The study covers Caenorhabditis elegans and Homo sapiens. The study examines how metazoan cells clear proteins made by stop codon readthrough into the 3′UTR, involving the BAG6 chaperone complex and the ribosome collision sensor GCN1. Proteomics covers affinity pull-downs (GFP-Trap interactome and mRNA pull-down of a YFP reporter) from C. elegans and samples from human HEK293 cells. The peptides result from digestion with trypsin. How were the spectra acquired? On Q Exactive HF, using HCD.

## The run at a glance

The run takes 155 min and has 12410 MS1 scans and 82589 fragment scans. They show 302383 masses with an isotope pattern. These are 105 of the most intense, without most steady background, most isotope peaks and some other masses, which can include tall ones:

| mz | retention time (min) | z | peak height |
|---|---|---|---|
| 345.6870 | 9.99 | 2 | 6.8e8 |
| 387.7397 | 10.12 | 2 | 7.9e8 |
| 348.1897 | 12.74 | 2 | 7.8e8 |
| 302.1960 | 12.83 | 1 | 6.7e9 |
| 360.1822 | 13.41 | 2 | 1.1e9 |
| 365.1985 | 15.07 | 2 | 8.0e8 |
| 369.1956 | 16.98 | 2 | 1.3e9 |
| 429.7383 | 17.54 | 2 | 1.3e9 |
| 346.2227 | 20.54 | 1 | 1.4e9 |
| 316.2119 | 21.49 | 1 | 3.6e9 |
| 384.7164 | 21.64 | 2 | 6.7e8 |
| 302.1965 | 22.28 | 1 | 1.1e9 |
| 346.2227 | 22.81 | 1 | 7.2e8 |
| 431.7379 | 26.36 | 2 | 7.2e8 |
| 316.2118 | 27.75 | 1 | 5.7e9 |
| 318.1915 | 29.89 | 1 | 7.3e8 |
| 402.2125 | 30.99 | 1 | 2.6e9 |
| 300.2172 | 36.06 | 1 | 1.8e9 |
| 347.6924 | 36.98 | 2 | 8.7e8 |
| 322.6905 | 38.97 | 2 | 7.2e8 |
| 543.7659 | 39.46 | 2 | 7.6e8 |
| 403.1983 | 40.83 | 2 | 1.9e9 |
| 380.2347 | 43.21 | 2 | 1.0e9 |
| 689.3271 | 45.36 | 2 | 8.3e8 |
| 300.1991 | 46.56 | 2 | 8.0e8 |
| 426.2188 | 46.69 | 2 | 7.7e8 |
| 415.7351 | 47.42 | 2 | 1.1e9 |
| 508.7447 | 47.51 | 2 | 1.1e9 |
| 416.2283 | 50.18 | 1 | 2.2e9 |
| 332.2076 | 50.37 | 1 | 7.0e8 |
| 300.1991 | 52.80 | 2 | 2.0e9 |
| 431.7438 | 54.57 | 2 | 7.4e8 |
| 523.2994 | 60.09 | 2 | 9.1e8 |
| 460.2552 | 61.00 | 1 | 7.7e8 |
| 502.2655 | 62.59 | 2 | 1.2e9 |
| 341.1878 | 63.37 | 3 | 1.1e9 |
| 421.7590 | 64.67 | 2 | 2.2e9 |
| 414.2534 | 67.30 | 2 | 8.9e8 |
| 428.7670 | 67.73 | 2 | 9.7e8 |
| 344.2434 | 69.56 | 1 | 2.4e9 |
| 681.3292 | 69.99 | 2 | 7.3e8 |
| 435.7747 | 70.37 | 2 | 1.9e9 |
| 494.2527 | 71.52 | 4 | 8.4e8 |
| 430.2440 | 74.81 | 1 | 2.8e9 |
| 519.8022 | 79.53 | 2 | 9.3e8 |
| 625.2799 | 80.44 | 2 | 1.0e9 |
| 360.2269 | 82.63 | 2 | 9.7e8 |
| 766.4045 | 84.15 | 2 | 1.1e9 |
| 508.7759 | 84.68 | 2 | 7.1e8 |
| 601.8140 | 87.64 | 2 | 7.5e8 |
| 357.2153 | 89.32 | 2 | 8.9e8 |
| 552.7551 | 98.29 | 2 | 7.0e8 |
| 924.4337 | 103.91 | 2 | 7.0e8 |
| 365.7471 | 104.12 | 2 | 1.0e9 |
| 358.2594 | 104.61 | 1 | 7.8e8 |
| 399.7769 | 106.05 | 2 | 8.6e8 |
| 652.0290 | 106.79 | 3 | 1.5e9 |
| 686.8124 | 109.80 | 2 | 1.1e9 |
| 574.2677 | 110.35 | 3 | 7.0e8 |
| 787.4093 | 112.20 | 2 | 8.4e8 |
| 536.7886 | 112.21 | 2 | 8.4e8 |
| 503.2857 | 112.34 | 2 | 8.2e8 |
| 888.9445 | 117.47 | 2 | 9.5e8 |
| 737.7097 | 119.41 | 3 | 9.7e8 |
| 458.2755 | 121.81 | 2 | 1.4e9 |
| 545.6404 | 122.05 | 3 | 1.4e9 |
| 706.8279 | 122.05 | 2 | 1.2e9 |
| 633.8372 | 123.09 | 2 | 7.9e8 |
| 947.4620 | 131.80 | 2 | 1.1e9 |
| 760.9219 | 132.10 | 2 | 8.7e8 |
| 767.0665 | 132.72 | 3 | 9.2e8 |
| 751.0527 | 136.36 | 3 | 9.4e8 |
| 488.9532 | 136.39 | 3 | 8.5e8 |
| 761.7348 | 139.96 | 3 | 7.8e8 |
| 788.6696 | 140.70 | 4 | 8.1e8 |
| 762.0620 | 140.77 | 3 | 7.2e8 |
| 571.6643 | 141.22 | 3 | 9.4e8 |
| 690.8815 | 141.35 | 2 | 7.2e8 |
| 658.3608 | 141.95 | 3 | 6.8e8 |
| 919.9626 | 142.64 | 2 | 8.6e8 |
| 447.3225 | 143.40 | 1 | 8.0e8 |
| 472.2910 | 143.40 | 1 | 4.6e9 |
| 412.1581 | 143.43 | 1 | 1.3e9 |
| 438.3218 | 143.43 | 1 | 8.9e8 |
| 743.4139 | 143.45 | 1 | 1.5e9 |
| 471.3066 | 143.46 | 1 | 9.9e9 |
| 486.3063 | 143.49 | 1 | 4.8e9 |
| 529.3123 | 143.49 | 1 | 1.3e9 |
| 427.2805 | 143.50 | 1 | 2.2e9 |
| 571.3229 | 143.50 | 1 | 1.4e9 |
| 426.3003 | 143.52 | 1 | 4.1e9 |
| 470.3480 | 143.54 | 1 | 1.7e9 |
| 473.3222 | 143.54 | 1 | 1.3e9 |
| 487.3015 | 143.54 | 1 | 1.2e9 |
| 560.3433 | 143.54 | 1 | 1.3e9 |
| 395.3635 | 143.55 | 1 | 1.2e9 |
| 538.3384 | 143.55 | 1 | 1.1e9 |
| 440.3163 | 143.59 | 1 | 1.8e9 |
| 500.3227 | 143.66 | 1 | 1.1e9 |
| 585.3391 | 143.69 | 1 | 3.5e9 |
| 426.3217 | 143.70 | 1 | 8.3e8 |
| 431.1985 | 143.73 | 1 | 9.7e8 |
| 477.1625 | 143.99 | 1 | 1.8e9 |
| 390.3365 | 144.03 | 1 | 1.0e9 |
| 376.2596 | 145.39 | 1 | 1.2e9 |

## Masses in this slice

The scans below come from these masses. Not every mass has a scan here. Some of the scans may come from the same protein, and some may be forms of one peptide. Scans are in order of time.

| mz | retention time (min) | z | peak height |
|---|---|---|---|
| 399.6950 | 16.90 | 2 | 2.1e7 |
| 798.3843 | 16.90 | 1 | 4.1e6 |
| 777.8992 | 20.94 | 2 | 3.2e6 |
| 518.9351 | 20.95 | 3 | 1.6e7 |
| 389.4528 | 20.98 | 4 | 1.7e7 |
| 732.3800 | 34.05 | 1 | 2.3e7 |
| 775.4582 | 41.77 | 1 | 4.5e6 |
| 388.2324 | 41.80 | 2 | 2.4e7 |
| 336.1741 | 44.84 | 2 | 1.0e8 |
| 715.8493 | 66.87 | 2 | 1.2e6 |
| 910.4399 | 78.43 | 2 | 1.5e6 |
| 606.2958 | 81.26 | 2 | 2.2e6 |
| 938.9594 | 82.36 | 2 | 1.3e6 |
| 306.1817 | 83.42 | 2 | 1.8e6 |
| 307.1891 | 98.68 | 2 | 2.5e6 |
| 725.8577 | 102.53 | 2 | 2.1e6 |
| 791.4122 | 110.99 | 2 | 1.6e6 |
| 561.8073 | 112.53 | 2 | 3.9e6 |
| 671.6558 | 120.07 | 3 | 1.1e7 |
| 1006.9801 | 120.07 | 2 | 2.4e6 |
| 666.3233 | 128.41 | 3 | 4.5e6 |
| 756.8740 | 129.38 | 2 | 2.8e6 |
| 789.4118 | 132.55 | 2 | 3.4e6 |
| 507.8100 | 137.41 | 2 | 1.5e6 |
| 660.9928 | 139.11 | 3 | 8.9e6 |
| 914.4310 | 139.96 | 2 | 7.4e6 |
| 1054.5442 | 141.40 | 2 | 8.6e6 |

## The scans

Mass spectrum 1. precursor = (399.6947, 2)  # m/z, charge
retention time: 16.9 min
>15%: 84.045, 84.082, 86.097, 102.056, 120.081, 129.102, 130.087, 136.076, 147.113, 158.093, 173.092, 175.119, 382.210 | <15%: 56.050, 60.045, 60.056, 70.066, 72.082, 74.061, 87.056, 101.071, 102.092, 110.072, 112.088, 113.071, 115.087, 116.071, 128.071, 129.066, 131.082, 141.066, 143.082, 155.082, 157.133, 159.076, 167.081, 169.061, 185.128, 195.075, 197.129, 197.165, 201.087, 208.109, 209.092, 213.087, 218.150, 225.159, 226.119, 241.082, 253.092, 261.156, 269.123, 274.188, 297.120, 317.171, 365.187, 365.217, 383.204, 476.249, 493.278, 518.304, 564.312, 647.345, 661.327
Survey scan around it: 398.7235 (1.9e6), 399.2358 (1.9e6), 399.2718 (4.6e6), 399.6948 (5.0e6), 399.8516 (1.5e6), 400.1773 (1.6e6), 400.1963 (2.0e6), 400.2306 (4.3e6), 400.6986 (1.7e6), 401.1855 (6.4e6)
Proposed peptides: {"M(ox)SAQFAK": 0.90}
From: Retinoid-inducible serine carboxypeptidase (CELE_Y32F6A.5, G5EDP0)
Fragment assignments:
imm S: 60.045
imm Q-NH3: 84.045
imm K-NH3: 84.082
imm Q: 101.071
imm F: 120.081
y1-H2O: 129.102
y1-NH3: 130.087
y1: 147.113
y2: 218.150
y6-H2O^2: 317.171
y3: 365.217
y4-NH3: 476.249
y4: 493.278
y5: 564.312

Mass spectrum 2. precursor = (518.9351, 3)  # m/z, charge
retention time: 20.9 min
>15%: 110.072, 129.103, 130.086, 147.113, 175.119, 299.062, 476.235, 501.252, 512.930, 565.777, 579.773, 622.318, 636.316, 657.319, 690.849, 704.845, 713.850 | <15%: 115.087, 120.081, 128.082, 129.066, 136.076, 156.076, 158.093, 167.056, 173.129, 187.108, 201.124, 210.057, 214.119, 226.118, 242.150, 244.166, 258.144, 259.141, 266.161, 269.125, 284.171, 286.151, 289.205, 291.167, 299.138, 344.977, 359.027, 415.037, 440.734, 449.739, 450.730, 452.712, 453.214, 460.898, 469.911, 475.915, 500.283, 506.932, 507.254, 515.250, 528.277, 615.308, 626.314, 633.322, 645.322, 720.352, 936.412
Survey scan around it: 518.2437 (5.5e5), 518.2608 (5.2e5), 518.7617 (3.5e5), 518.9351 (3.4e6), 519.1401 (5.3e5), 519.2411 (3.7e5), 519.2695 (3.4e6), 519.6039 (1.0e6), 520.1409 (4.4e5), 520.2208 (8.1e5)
Proposed peptides: {"ERIEESREELHK": 0.99}
From: ADP-ribosylation factor (arf-5, G5EFK4)
Fragment assignments:
imm H: 110.072
y1-H2O: 129.103
y1-NH3: 130.086
y1: 147.113
y2-H2O: 266.161
b2-NH3: 269.125
y2: 284.171
b2: 286.151
y7-H2O^2: 440.734
y7^2: 449.739
b7^2: 450.730
a4: 500.283
precursor-H2O^3: 512.930
b8^2: 515.250
b4: 528.277
b9^2: 579.773
y10-H2O^2: 626.314
b10^2: 636.316
b5: 657.319
b11^2: 704.845

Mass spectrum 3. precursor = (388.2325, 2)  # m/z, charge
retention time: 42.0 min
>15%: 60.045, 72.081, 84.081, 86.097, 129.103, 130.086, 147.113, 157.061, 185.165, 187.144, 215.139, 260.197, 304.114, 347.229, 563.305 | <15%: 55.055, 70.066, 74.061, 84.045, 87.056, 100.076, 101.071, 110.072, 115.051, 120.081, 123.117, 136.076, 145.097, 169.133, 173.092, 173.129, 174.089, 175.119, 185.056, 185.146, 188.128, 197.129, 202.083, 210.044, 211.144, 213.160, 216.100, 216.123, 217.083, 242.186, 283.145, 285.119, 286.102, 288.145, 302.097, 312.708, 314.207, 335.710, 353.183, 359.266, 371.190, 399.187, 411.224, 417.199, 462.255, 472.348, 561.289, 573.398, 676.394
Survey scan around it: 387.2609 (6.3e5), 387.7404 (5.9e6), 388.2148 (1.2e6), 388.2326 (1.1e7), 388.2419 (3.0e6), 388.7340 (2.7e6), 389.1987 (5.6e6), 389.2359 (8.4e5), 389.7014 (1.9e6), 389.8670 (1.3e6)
Proposed peptides: {"VITDSIK": 0.99}
From: Retinoid-inducible serine carboxypeptidase (CELE_Y32F6A.5, G5EDP0)
Fragment assignments:
imm S: 60.045
imm V: 72.081
imm T: 74.061
imm K-NH3: 84.081
imm L/I: 86.097
y1-H2O: 129.103
y1-NH3: 130.086
y1: 147.113
a2: 185.165
IT-CO internal: 187.144
IT-H2O internal: 197.129
b2: 213.160
IT internal: 215.139
TD internal: 217.083
y2-H2O: 242.186
y2: 260.197
TDS-H2O internal: 286.102
TDS internal: 304.114
b3: 314.207
y3: 347.229
b4-H2O: 411.224
ITDS internal: 417.199
y4: 462.255
y5: 563.305
y6: 676.394

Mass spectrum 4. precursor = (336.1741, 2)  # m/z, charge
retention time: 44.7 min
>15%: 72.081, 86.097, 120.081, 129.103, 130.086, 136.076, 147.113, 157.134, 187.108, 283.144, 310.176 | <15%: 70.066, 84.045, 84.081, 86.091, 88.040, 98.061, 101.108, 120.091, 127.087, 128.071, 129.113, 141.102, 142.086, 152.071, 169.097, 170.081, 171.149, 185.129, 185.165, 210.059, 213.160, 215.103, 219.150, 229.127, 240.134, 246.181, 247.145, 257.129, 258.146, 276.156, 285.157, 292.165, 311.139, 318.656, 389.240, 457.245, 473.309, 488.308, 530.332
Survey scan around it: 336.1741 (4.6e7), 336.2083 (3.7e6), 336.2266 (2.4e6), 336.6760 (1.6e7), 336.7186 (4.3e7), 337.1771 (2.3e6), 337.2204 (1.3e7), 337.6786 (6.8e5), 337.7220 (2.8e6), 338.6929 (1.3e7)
Proposed peptides: no peptide assigned

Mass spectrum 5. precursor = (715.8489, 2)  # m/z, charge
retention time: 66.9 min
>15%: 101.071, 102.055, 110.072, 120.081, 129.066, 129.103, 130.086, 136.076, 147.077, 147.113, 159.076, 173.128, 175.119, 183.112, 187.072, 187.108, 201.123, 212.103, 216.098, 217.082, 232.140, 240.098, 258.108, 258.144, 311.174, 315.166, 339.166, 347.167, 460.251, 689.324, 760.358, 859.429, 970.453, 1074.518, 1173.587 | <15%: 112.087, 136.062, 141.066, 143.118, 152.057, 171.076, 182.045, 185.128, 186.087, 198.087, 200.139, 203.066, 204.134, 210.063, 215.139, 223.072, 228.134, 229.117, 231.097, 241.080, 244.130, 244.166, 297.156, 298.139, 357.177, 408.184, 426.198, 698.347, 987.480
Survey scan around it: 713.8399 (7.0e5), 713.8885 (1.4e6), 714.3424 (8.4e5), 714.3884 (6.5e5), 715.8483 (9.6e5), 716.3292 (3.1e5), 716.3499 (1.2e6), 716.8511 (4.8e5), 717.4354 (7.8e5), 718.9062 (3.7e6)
Proposed peptides: {"EQVSQVANDIDGR": 0.99}
From: EEA1 (eea-1, G5ED80)
Fragment assignments:
imm Q: 101.071
a1: 102.055
imm R-NH3: 112.087
y1: 175.119
AN internal: 186.087
VS internal: 187.108
SQ-H2O internal: 198.087
QV-CO internal: 200.139
DI-CO internal: 201.123
SQ internal: 216.098
QV internal: 228.134
DI internal: 229.117
y2: 232.140
b2-H2O: 240.098
b2-NH3: 241.080
b2: 258.108
QVS-H2O internal: 297.156
QVS internal: 315.166
b3-H2O: 339.166
y3: 347.167
b3: 357.177
b4-H2O: 426.198
y4: 460.251
y6: 689.324
y7: 760.358
y8: 859.429
y9-NH3: 970.453
y9: 987.480
y10: 1074.518
y11: 1173.587

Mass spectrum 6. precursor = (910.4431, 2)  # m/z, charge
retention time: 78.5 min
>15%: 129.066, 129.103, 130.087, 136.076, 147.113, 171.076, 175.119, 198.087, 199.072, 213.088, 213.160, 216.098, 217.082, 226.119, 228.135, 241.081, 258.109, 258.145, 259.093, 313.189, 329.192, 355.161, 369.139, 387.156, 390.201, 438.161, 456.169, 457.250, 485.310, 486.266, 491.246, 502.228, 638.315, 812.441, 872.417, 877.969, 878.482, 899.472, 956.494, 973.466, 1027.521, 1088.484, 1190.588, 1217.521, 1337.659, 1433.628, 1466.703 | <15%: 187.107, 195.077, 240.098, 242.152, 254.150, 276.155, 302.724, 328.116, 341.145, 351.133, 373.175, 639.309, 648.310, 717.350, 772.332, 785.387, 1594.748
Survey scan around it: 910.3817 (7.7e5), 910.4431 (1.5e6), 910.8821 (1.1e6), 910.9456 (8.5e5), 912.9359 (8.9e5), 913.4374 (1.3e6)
Proposed peptides: {"GAPQEFYAGSGQAVQGPR": 0.99}
From: UBX domain-containing protein 2 (ubxn-2, Q9N2W5)
Fragment assignments:
b2: 129.066
imm Y: 136.076
y1: 175.119
AGS-H2O internal: 198.087
AGS internal: 216.098
b3: 226.119
y3: 329.192
PQE internal: 355.161
y4: 457.250
PQEF internal: 502.228
y8: 812.441
y9: 899.472
y10: 956.494
y11: 1027.521
y12: 1190.588
y13: 1337.659
y14: 1466.703
y15: 1594.748

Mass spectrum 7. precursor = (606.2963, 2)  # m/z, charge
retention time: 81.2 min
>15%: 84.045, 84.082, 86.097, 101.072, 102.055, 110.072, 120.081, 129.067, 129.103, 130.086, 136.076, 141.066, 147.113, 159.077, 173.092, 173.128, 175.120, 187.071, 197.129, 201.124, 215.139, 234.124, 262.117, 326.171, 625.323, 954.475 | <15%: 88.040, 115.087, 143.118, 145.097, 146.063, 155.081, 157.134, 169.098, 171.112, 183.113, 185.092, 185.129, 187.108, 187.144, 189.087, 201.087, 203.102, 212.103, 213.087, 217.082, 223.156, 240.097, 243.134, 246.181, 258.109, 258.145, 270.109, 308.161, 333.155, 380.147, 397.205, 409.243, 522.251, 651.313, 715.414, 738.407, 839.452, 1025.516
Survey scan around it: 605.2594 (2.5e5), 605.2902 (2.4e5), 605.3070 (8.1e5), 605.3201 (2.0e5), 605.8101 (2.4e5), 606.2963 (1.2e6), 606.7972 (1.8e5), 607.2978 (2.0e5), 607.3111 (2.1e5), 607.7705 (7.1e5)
Proposed peptides: {"ADADTISEYVK": 0.99}
From: Probable geranylgeranyl transferase type-2 subunit beta (ggtb-1, P41992)
Fragment assignments:
imm E-H2O: 84.045
imm K-NH3: 84.082
imm L/I: 86.097
imm D: 88.040
imm E: 102.055
y1-H2O: 129.103
y1-NH3: 130.086
imm Y: 136.076
y1: 147.113
a2: 159.077
b2: 187.071
b3-H2O: 240.097
y2: 246.181
b3: 258.109
SEY internal: 380.147
y3: 409.243
y5: 625.323
y6: 738.407
y7: 839.452
y8: 954.475
y9: 1025.516

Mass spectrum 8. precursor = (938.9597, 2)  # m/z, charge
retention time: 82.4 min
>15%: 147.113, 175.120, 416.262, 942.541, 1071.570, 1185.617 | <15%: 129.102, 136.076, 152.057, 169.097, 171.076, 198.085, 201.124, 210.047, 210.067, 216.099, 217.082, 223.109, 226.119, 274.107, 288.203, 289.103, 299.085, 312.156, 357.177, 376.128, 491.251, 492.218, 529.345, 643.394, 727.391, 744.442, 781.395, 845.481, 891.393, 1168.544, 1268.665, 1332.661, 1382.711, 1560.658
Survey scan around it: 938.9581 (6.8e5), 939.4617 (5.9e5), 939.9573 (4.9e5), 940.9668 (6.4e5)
Proposed peptides: {"ELSTNM(ox)NEPTTNIQIR": 0.99}
From: UBX domain-containing protein 2 (ubxn-2, Q9N2W5)
Fragment assignments:
y1: 175.120
LS internal: 201.124
TN internal: 216.099
y2: 288.203
b3-H2O: 312.156
NM(ox)N internal: 376.128
y3: 416.262
y4: 529.345
y5: 643.394
y6: 744.442
y7: 845.481
y8: 942.541
y9: 1071.570
y10: 1185.617
y11-CH4SO: 1268.665
y11: 1332.661
y12-CH4SO: 1382.711

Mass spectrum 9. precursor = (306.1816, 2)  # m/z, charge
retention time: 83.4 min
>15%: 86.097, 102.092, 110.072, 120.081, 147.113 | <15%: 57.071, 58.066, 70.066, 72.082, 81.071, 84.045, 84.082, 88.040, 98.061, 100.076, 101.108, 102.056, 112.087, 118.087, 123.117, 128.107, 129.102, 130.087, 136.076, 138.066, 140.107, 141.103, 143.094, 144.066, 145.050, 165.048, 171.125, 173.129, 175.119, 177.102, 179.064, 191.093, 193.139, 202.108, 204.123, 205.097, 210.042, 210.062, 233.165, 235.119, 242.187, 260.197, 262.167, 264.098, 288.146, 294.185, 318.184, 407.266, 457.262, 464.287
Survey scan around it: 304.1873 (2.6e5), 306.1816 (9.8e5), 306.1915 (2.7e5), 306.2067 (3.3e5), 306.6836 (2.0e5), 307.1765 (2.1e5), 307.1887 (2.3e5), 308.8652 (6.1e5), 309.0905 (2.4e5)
Proposed peptides: no reliable match

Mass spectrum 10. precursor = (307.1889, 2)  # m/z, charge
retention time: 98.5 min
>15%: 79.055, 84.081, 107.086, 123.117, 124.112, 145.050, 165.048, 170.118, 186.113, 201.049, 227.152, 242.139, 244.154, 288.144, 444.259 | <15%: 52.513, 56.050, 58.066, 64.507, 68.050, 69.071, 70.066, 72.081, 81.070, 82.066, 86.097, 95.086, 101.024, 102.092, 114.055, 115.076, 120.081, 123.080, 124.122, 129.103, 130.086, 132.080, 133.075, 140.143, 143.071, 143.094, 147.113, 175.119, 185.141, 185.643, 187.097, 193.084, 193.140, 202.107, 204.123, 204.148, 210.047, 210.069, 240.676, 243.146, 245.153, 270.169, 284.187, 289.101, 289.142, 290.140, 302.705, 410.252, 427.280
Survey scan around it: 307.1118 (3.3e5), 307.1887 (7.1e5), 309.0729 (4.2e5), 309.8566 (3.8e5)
Proposed peptides: unknown

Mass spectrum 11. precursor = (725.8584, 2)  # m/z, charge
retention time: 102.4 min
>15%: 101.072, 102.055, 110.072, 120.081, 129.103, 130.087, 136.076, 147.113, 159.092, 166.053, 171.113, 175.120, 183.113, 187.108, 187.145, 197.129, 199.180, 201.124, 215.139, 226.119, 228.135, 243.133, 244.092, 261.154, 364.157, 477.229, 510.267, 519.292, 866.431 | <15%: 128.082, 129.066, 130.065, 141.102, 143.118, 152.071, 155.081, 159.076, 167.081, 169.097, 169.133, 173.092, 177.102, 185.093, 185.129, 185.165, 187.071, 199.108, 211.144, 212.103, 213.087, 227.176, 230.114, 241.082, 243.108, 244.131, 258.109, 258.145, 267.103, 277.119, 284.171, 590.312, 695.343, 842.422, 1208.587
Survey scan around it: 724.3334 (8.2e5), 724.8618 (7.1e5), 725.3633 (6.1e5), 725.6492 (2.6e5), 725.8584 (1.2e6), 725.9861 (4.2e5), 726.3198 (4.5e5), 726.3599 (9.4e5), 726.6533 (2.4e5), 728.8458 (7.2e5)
Proposed peptides: {"IEENVFELSENK": 0.99}
From: EEA1 (eea-1, G5ED80)
Fragment assignments:
imm E: 102.055
imm F: 120.081
y1-H2O: 129.103
y1-NH3: 130.087
y1: 147.113
a2: 215.139
b2: 243.133
y2-NH3: 244.131
y2: 261.154
y4: 477.229
y5: 590.312
y7: 866.431
y10: 1208.587

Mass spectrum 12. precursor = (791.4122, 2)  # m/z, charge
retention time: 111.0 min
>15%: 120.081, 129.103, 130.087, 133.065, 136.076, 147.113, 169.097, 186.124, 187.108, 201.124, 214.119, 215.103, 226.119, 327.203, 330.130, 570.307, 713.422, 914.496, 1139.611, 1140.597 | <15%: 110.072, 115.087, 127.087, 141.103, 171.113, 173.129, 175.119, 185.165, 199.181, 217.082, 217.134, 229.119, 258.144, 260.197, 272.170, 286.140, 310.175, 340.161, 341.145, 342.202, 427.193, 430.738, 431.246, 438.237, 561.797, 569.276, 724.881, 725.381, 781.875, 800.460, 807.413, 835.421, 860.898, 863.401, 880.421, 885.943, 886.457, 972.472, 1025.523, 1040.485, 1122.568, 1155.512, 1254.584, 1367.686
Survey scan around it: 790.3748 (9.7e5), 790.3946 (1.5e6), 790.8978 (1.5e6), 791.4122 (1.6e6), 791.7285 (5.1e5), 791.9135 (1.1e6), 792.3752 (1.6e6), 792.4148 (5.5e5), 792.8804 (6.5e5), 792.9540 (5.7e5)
Proposed peptides: {"DVDLPQNSPNELLK": 0.99}
From: Probable geranylgeranyl transferase type-2 subunit beta (ggtb-1, P41992)
Fragment assignments:
y1-H2O: 129.103
y1-NH3: 130.087
y1: 147.113
a2: 187.108
DL-CO internal: 201.124
b2: 215.103
PQ internal: 226.119
DL internal: 229.119
y2: 260.197
b3: 330.130
PQN internal: 340.161
PNE internal: 341.145
PQNS internal: 427.193
y10-NH3^2: 561.797
y10^2: 570.307
y6: 713.422
y13-NH3^2: 725.381
y7: 800.460
y8: 914.496
y9-NH3: 1025.523
y10: 1139.611

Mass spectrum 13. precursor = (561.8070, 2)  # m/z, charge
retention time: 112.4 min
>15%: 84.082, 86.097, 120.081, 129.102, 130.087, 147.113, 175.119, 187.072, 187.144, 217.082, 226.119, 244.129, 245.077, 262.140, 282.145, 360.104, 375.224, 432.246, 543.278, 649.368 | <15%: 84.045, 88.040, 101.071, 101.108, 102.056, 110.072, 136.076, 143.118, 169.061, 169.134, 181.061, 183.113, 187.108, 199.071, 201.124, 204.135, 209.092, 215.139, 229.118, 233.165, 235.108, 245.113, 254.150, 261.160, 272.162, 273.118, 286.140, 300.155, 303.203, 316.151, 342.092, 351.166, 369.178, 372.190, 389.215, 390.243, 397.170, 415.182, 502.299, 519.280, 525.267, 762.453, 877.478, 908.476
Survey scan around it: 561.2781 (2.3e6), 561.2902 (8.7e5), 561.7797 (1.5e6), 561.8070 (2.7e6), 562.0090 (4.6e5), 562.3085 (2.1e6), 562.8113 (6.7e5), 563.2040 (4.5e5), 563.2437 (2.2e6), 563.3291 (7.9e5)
Proposed peptides: {"TIEFLESVGK": 0.99}
From: UBX domain-containing protein 2 (ubxn-2, Q9N2W5)
Fragment assignments:
imm E-H2O: 84.045
imm K-NH3: 84.082
imm L/I: 86.097
imm K: 101.108
imm E: 102.056
imm F: 120.081
y1-H2O: 129.102
y1-NH3: 130.087
y1: 147.113
y2-NH3: 187.108
a2: 187.144
y2: 204.135
b2: 215.139
SVG-H2O internal: 226.119
SVG internal: 244.129
y3: 303.203
ESV internal: 316.151
y5: 519.280
y8: 908.476
Looks chimeric with: DEDLFIVDR, 2+, precursor 561.28. Ions: y1 175.119, b2 245.077, b3 360.104, y3 389.215, y4 502.299, y5 649.368, y6 762.453, y7 877.478

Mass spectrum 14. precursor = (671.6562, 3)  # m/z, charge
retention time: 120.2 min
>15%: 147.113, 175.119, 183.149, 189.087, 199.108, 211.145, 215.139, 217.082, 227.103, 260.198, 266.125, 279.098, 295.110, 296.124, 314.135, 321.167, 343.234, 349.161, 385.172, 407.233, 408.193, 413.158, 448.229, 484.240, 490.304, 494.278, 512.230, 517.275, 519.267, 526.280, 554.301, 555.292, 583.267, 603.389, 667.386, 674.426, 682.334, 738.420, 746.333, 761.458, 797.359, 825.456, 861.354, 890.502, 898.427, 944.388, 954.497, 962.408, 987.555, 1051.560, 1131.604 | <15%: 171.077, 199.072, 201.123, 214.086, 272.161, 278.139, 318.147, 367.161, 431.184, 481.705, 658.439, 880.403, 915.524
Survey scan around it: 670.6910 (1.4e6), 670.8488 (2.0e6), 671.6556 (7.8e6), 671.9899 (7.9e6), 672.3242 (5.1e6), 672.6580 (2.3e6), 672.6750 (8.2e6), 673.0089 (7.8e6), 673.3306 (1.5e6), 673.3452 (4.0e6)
Proposed peptides: {"AGHM(ox)VAYDTPESAIFM(ox)LK": 0.99}
From: Retinoid-inducible serine carboxypeptidase (CELE_Y32F6A.5, G5EDP0)
Fragment assignments:
y1: 147.113
DT-CO internal: 189.087
DT-H2O internal: 199.072
TP internal: 199.108
DT internal: 217.082
PE internal: 227.103
y2: 260.198
b3: 266.125
SAI internal: 272.161
YD internal: 279.098
FM(ox) internal: 295.110
DTP-H2O internal: 296.124
DTP internal: 314.135
M(ox)VA internal: 318.147
y3-CH4SO: 343.234
b4-CH4SO: 349.161
PESA internal: 385.172
y3: 407.233
IFM(ox) internal: 408.193
b4: 413.158
b8^2: 431.184
b5-CH4SO: 448.229
b9^2: 481.705
y4-CH4SO: 490.304
y9-CH4SO^2: 494.278
b5: 512.230
y9-H2O^2: 517.275
b6-CH4SO: 519.267
y9^2: 526.280
y4: 554.301
b6: 583.267
y5-CH4SO: 603.389
y5: 667.386
y6-CH4SO: 674.426
b7-CH4SO: 682.334
y6: 738.420
b7: 746.333
y7-CH4SO: 761.458
b8-CH4SO: 797.359
y7: 825.456
b8: 861.354
y8-CH4SO: 890.502
b9-H2O: 944.388
y8: 954.497
b9: 962.408
y9-CH4SO: 987.555
y9: 1051.560

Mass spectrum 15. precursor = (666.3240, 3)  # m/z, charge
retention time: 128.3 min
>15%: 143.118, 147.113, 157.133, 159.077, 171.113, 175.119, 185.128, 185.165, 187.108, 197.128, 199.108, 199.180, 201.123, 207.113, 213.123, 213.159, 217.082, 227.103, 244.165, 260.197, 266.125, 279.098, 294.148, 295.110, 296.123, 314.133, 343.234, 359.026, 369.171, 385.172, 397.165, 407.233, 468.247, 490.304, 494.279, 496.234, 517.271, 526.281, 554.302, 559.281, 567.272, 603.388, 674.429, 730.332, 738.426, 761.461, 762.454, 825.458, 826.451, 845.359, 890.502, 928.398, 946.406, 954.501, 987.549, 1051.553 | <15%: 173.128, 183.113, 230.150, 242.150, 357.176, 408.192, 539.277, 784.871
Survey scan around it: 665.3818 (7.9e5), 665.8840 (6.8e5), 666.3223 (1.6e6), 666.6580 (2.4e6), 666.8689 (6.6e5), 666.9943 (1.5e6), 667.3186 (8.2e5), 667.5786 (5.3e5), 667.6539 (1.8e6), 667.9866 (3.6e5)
Compared with scan 14, this peptide measures about 16.00 Da lighter. The peaks in common include scan 14's y2, y3, y4, y6, y7, y8, y9 and y9^2. Shifted by that mass: that scan's b4 to 397.165, b5 to 496.234, b6 to 567.272, b7 to 730.332, b8 to 845.359.
Proposed peptides: {"AGHMVAYDTPESAIFM(ox)LK": 0.99}
From: Retinoid-inducible serine carboxypeptidase (CELE_Y32F6A.5, G5EDP0)
Fragment assignments:
VA-CO internal: 143.118
y1: 147.113
AI-CO internal: 157.133
SA internal: 159.077
VA internal: 171.113
AI internal: 185.128
TP internal: 199.108
DT internal: 217.082
PE internal: 227.103
y2: 260.197
b3: 266.125
YD internal: 279.098
FM(ox) internal: 295.110
DTP-H2O internal: 296.123
DTP internal: 314.133
y3-CH4SO: 343.234
a4: 369.171
PESA internal: 385.172
b4: 397.165
y3: 407.233
IFM(ox) internal: 408.192
y4-CH4SO: 490.304
y9-CH4SO^2: 494.279
b5: 496.234
y9-H2O^2: 517.271
y9^2: 526.281
a6: 539.277
y4: 554.302
b6: 567.272
y5-CH4SO: 603.388
y6-CH4SO: 674.429
b7: 730.332
y6: 738.426
y7-CH4SO: 761.461
y7: 825.458
b8: 845.359
y8-CH4SO: 890.502
b9-H2O: 928.398
b9: 946.406
y8: 954.501
y9-CH4SO: 987.549
y9: 1051.553

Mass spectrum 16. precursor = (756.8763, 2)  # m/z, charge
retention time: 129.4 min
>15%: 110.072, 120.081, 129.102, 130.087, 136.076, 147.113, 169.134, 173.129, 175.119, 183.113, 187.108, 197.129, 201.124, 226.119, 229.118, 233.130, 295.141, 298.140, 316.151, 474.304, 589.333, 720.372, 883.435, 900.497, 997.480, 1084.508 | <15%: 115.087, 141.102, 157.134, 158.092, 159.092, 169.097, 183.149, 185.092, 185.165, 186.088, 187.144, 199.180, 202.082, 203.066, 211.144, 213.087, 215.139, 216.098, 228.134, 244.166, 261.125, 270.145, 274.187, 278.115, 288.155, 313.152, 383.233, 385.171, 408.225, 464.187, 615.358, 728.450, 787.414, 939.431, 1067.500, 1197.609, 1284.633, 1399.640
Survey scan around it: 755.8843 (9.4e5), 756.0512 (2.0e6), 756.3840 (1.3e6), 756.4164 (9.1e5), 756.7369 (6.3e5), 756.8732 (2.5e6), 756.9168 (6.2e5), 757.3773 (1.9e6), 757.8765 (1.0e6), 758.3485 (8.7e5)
Proposed peptides: {"LDSLSNYMDTVVR": 0.99}
From: Retinoid-inducible serine carboxypeptidase (CELE_Y32F6A.5, G5EDP0)
Fragment assignments:
imm Y: 136.076
y1-NH3: 158.092
y1: 175.119
a2: 201.124
SN internal: 202.082
DS internal: 203.066
b2: 229.118
y2: 274.187
NY internal: 278.115
a3: 288.155
b3-H2O: 298.140
b3: 316.151
y4: 474.304
y5: 589.333
y6: 720.372
y7: 883.435
y8: 997.480
y9: 1084.508
y11: 1284.633

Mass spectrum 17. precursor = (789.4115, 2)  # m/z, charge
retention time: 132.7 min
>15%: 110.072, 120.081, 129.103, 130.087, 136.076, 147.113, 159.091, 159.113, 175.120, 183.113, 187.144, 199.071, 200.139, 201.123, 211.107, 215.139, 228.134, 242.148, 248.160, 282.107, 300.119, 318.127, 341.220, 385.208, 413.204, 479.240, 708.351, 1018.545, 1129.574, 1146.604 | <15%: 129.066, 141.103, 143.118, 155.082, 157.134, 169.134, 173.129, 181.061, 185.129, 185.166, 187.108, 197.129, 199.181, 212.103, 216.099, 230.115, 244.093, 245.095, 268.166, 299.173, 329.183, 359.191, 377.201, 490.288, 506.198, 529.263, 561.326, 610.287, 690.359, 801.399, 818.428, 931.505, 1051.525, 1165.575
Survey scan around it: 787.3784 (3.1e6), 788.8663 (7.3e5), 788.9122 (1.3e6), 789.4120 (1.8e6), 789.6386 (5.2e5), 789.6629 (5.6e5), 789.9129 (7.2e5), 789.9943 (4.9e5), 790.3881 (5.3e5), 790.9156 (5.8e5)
Proposed peptides: {"ESTIQSIQEALETK via the M+1 peak": 0.99}
From: EEA1 (eea-1, G5ED80)
Fragment assignments:
y1-H2O: 129.103
y1-NH3: 130.087
y1: 147.113
b2-H2O: 199.071
y2: 248.160
b3-H2O: 300.119
b3: 318.127
IQS internal: 329.183
y3-H2O: 359.191
y3: 377.201
b4-H2O: 413.204
y4: 490.288
y5: 561.326
y6: 690.359
y7-NH3: 801.399
y7: 818.428
y8: 931.505
y9: 1018.545
y10-NH3: 1129.574
y10: 1146.604

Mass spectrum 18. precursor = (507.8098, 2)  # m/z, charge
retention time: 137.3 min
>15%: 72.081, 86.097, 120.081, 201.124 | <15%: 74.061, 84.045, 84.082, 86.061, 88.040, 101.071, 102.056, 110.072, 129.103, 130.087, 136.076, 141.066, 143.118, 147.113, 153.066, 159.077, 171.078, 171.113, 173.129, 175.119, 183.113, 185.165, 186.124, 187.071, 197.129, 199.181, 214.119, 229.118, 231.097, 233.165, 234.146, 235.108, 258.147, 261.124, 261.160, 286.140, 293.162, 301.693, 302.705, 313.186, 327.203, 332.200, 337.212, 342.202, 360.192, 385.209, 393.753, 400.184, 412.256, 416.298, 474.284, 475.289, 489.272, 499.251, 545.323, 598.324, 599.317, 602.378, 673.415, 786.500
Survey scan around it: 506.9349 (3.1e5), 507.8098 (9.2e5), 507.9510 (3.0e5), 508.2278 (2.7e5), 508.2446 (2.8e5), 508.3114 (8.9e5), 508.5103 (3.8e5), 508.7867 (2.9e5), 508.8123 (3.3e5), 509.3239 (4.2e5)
Proposed peptides: {"DLLAWLRK": 0.99}
From: Retinoid-inducible serine carboxypeptidase (CELE_Y32F6A.5, G5EDP0)
Fragment assignments:
imm K-NH3: 84.082
imm L/I: 86.097
a1: 88.040
y1-H2O: 129.103
y1-NH3: 130.087
y1: 147.113
a2: 201.124
b2: 229.118
y4^2: 301.693
y5^2: 337.212
b3: 342.202
y6^2: 393.753
y3: 416.298
b5: 599.317
y4: 602.378
y5: 673.415
y6: 786.500

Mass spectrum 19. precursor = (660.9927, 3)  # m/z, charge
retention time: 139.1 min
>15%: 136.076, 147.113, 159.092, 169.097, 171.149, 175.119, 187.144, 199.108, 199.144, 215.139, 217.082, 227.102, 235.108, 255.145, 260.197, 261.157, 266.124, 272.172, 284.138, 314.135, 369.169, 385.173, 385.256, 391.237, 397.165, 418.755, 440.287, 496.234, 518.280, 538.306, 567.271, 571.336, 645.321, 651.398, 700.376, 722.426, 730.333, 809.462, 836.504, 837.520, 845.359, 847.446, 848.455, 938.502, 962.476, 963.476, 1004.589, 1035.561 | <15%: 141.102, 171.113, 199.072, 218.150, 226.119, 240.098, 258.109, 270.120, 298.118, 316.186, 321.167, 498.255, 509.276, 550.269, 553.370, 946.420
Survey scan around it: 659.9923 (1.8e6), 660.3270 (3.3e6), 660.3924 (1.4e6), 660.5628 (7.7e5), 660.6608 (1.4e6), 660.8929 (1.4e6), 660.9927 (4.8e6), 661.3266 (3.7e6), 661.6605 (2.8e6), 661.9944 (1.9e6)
Compared with scan 15, the neutral mass is about 15.99 Da lighter. Recurring here: that scan's b3, b4, b5, b6, b7, b8, y1 and y2. Moved by the same mass: that scan's y3 to 391.237, y4 to 538.306, y6 to 722.426, y7 to 809.462, y8 to 938.502.
Proposed peptides: {"AGHMVAYDTPESAIFMLK": 0.99}
From: Retinoid-inducible serine carboxypeptidase (CELE_Y32F6A.5, G5EDP0)
Fragment assignments:
imm Y: 136.076
y1: 147.113
y2: 260.197
b3: 266.124
b6^2: 284.138
DTP internal: 314.135
a4: 369.169
PESA internal: 385.173
y3: 391.237
b4: 397.165
b5: 496.234
PESAI internal: 498.255
y9-H2O^2: 509.276
y9^2: 518.280
y4: 538.306
b6: 567.271
PESAIF internal: 645.321
y6: 722.426
b7: 730.333
y7: 809.462
b8: 845.359
y8: 938.502
y9: 1035.561

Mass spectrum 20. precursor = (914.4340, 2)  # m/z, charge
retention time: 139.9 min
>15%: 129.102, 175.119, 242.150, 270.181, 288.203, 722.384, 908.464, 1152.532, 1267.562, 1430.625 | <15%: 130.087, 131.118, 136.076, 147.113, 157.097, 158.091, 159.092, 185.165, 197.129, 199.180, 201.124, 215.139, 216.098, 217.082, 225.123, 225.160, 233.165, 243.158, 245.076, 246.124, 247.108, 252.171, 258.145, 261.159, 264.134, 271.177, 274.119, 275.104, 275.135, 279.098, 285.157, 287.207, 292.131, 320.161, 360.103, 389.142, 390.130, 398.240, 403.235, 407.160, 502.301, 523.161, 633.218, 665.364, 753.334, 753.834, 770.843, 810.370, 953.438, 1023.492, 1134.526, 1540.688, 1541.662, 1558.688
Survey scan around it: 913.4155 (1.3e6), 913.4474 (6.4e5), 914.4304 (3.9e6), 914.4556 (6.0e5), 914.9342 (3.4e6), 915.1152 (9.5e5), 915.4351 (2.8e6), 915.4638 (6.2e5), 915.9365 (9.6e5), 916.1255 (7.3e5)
Proposed peptides: {"GVIQYDEDWGYVDIR": 0.99}
From: Retinoid-inducible serine carboxypeptidase (CELE_Y32F6A.5, G5EDP0)
Fragment assignments:
a2: 129.102
imm Y: 136.076
b2: 157.097
y1-NH3: 158.091
imm W: 159.092
y1: 175.119
DE-CO internal: 217.082
IQ internal: 242.150
DE internal: 245.076
b3-H2O: 252.171
QY-CO internal: 264.134
b3: 270.181
y2-NH3: 271.177
YD internal: 279.098
y2: 288.203
QY internal: 292.131
GYV internal: 320.161
DED internal: 360.103
b4: 398.240
y3: 403.235
QYD internal: 407.160
y4: 502.301
y5: 665.364
y6: 722.384
y12-H2O^2: 770.843
y7: 908.464
y8: 1023.492
y9-H2O: 1134.526
y9: 1152.532
y10: 1267.562
y11: 1430.625
y12-NH3: 1541.662
y12: 1558.688

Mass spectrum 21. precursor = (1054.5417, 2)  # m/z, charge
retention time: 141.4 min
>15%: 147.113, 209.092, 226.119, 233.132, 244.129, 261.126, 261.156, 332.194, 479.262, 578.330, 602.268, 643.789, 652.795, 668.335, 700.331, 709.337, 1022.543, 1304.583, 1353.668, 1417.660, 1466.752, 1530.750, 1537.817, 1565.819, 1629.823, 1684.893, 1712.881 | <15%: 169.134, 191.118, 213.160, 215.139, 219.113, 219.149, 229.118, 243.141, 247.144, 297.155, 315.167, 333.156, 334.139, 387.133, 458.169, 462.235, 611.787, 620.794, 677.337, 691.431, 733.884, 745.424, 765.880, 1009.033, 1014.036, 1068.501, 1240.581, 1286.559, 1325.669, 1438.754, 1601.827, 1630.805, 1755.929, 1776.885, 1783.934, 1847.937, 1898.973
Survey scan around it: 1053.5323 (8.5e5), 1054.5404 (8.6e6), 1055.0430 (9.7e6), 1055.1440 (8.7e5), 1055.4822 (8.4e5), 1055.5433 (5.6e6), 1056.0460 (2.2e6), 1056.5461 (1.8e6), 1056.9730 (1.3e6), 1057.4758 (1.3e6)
Proposed peptides: {"M(ox)LNEDELRDATLLVFANK": 0.99}
From: ADP-ribosylation factor (arf-5, G5EFK4)
Fragment assignments:
y1: 147.113
FA-CO internal: 191.118
LV internal: 213.160
TL internal: 215.139
FA internal: 219.113
VF-CO internal: 219.149
a2: 233.132
y2-NH3: 244.129
VF internal: 247.144
b2: 261.126
y2: 261.156
y3-NH3: 315.167
y3: 332.194
FAN internal: 333.156
y4-NH3: 462.235
y4: 479.262
y5: 578.330
b10^2: 602.268
b11-H2O^2: 643.789
b11^2: 652.795
b12-H2O^2: 700.331
b12^2: 709.337
y13^2: 745.424
b13^2: 765.880
precursor-CH4SO^2: 1022.543
b9-CH4SO: 1068.501
b11-CH4SO: 1240.581
b11-H2O: 1286.559
b11: 1304.583
b12-CH4SO: 1353.668
b12: 1417.660
b13-CH4SO: 1466.752
b13: 1530.750
b14-CH4SO: 1565.819
a14: 1601.827
b14: 1629.823
b15-CH4SO: 1712.881
b15: 1776.885
b16-CH4SO: 1783.934
b16: 1847.937

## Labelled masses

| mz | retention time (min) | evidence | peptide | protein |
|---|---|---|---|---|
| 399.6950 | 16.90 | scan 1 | M(ox)SAQFAK | Retinoid-inducible serine carboxypeptidase (G5EDP0) |
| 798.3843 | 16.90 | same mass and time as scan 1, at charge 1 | M(ox)SAQFAK | Retinoid-inducible serine carboxypeptidase (G5EDP0) |
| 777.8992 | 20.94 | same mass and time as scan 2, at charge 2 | ERIEESREELHK | arf-5 |
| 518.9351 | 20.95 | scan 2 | ERIEESREELHK | arf-5 |
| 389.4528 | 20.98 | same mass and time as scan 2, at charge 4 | ERIEESREELHK | arf-5 |
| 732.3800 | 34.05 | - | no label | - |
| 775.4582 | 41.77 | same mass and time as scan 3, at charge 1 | VITDSIK | Retinoid-inducible serine carboxypeptidase (G5EDP0) |
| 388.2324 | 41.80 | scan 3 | VITDSIK | Retinoid-inducible serine carboxypeptidase (G5EDP0) |
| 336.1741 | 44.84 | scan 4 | no label | - |
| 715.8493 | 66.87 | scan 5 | EQVSQVANDIDGR | eea-1 |
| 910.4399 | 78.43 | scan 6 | GAPQEFYAGSGQAVQGPR | ubxn-2 |
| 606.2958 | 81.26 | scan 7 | ADADTISEYVK | ggtb-1 |
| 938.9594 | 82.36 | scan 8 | ELSTNM(ox)NEPTTNIQIR | ubxn-2 |
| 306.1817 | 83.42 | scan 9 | no label | - |
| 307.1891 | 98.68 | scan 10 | no label | - |
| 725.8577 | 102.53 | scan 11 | IEENVFELSENK | eea-1 |
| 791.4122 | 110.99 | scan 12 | DVDLPQNSPNELLK | ggtb-1 |
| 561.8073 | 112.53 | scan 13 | TIEFLESVGK | ubxn-2 |
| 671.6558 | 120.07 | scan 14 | AGHM(ox)VAYDTPESAIFM(ox)LK | Retinoid-inducible serine carboxypeptidase (G5EDP0) |
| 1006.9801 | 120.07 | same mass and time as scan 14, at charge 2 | AGHM(ox)VAYDTPESAIFM(ox)LK | Retinoid-inducible serine carboxypeptidase (G5EDP0) |
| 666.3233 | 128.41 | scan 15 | AGHMVAYDTPESAIFM(ox)LK | Retinoid-inducible serine carboxypeptidase (G5EDP0) |
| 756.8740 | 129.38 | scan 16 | LDSLSNYMDTVVR | Retinoid-inducible serine carboxypeptidase (G5EDP0) |
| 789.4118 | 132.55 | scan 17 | ESTIQSIQEALETK via the M+1 peak | eea-1 |
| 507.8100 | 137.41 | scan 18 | DLLAWLRK | Retinoid-inducible serine carboxypeptidase (G5EDP0) |
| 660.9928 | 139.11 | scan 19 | AGHMVAYDTPESAIFMLK | Retinoid-inducible serine carboxypeptidase (G5EDP0) |
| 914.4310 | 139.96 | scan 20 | GVIQYDEDWGYVDIR | Retinoid-inducible serine carboxypeptidase (G5EDP0) |
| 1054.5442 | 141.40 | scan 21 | M(ox)LNEDELRDATLLVFANK | arf-5 |

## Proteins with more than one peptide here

- Scans 1, 3, 14, 15, 16, 18, 19 and 20: 6 peptides of Retinoid-inducible serine carboxypeptidase (CELE_Y32F6A.5, G5EDP0). These scans cover residues 26-40, 132-139, 163-176, 299-311 and 420-437 of its 445 residues.
- Scans 2 and 21: 2 peptides of ADP-ribosylation factor (arf-5, G5EFK4). These scans cover residues 98-127 of its 180 residues.
- Scans 5, 11 and 17: 3 peptides of EEA1 (eea-1, G5ED80). These scans cover residues 7-19, 336-347 and 879-892 of its 1205 residues.
- Scans 6, 8 and 13: 3 peptides of UBX domain-containing protein 2 (ubxn-2, Q9N2W5). These scans cover residues 32-49, 116-125 and 213-228 of its 301 residues.
- Scans 7 and 12: 2 peptides of Probable geranylgeranyl transferase type-2 subunit beta (ggtb-1, P41992). These scans cover residues 13-26 and 120-130 of its 335 residues.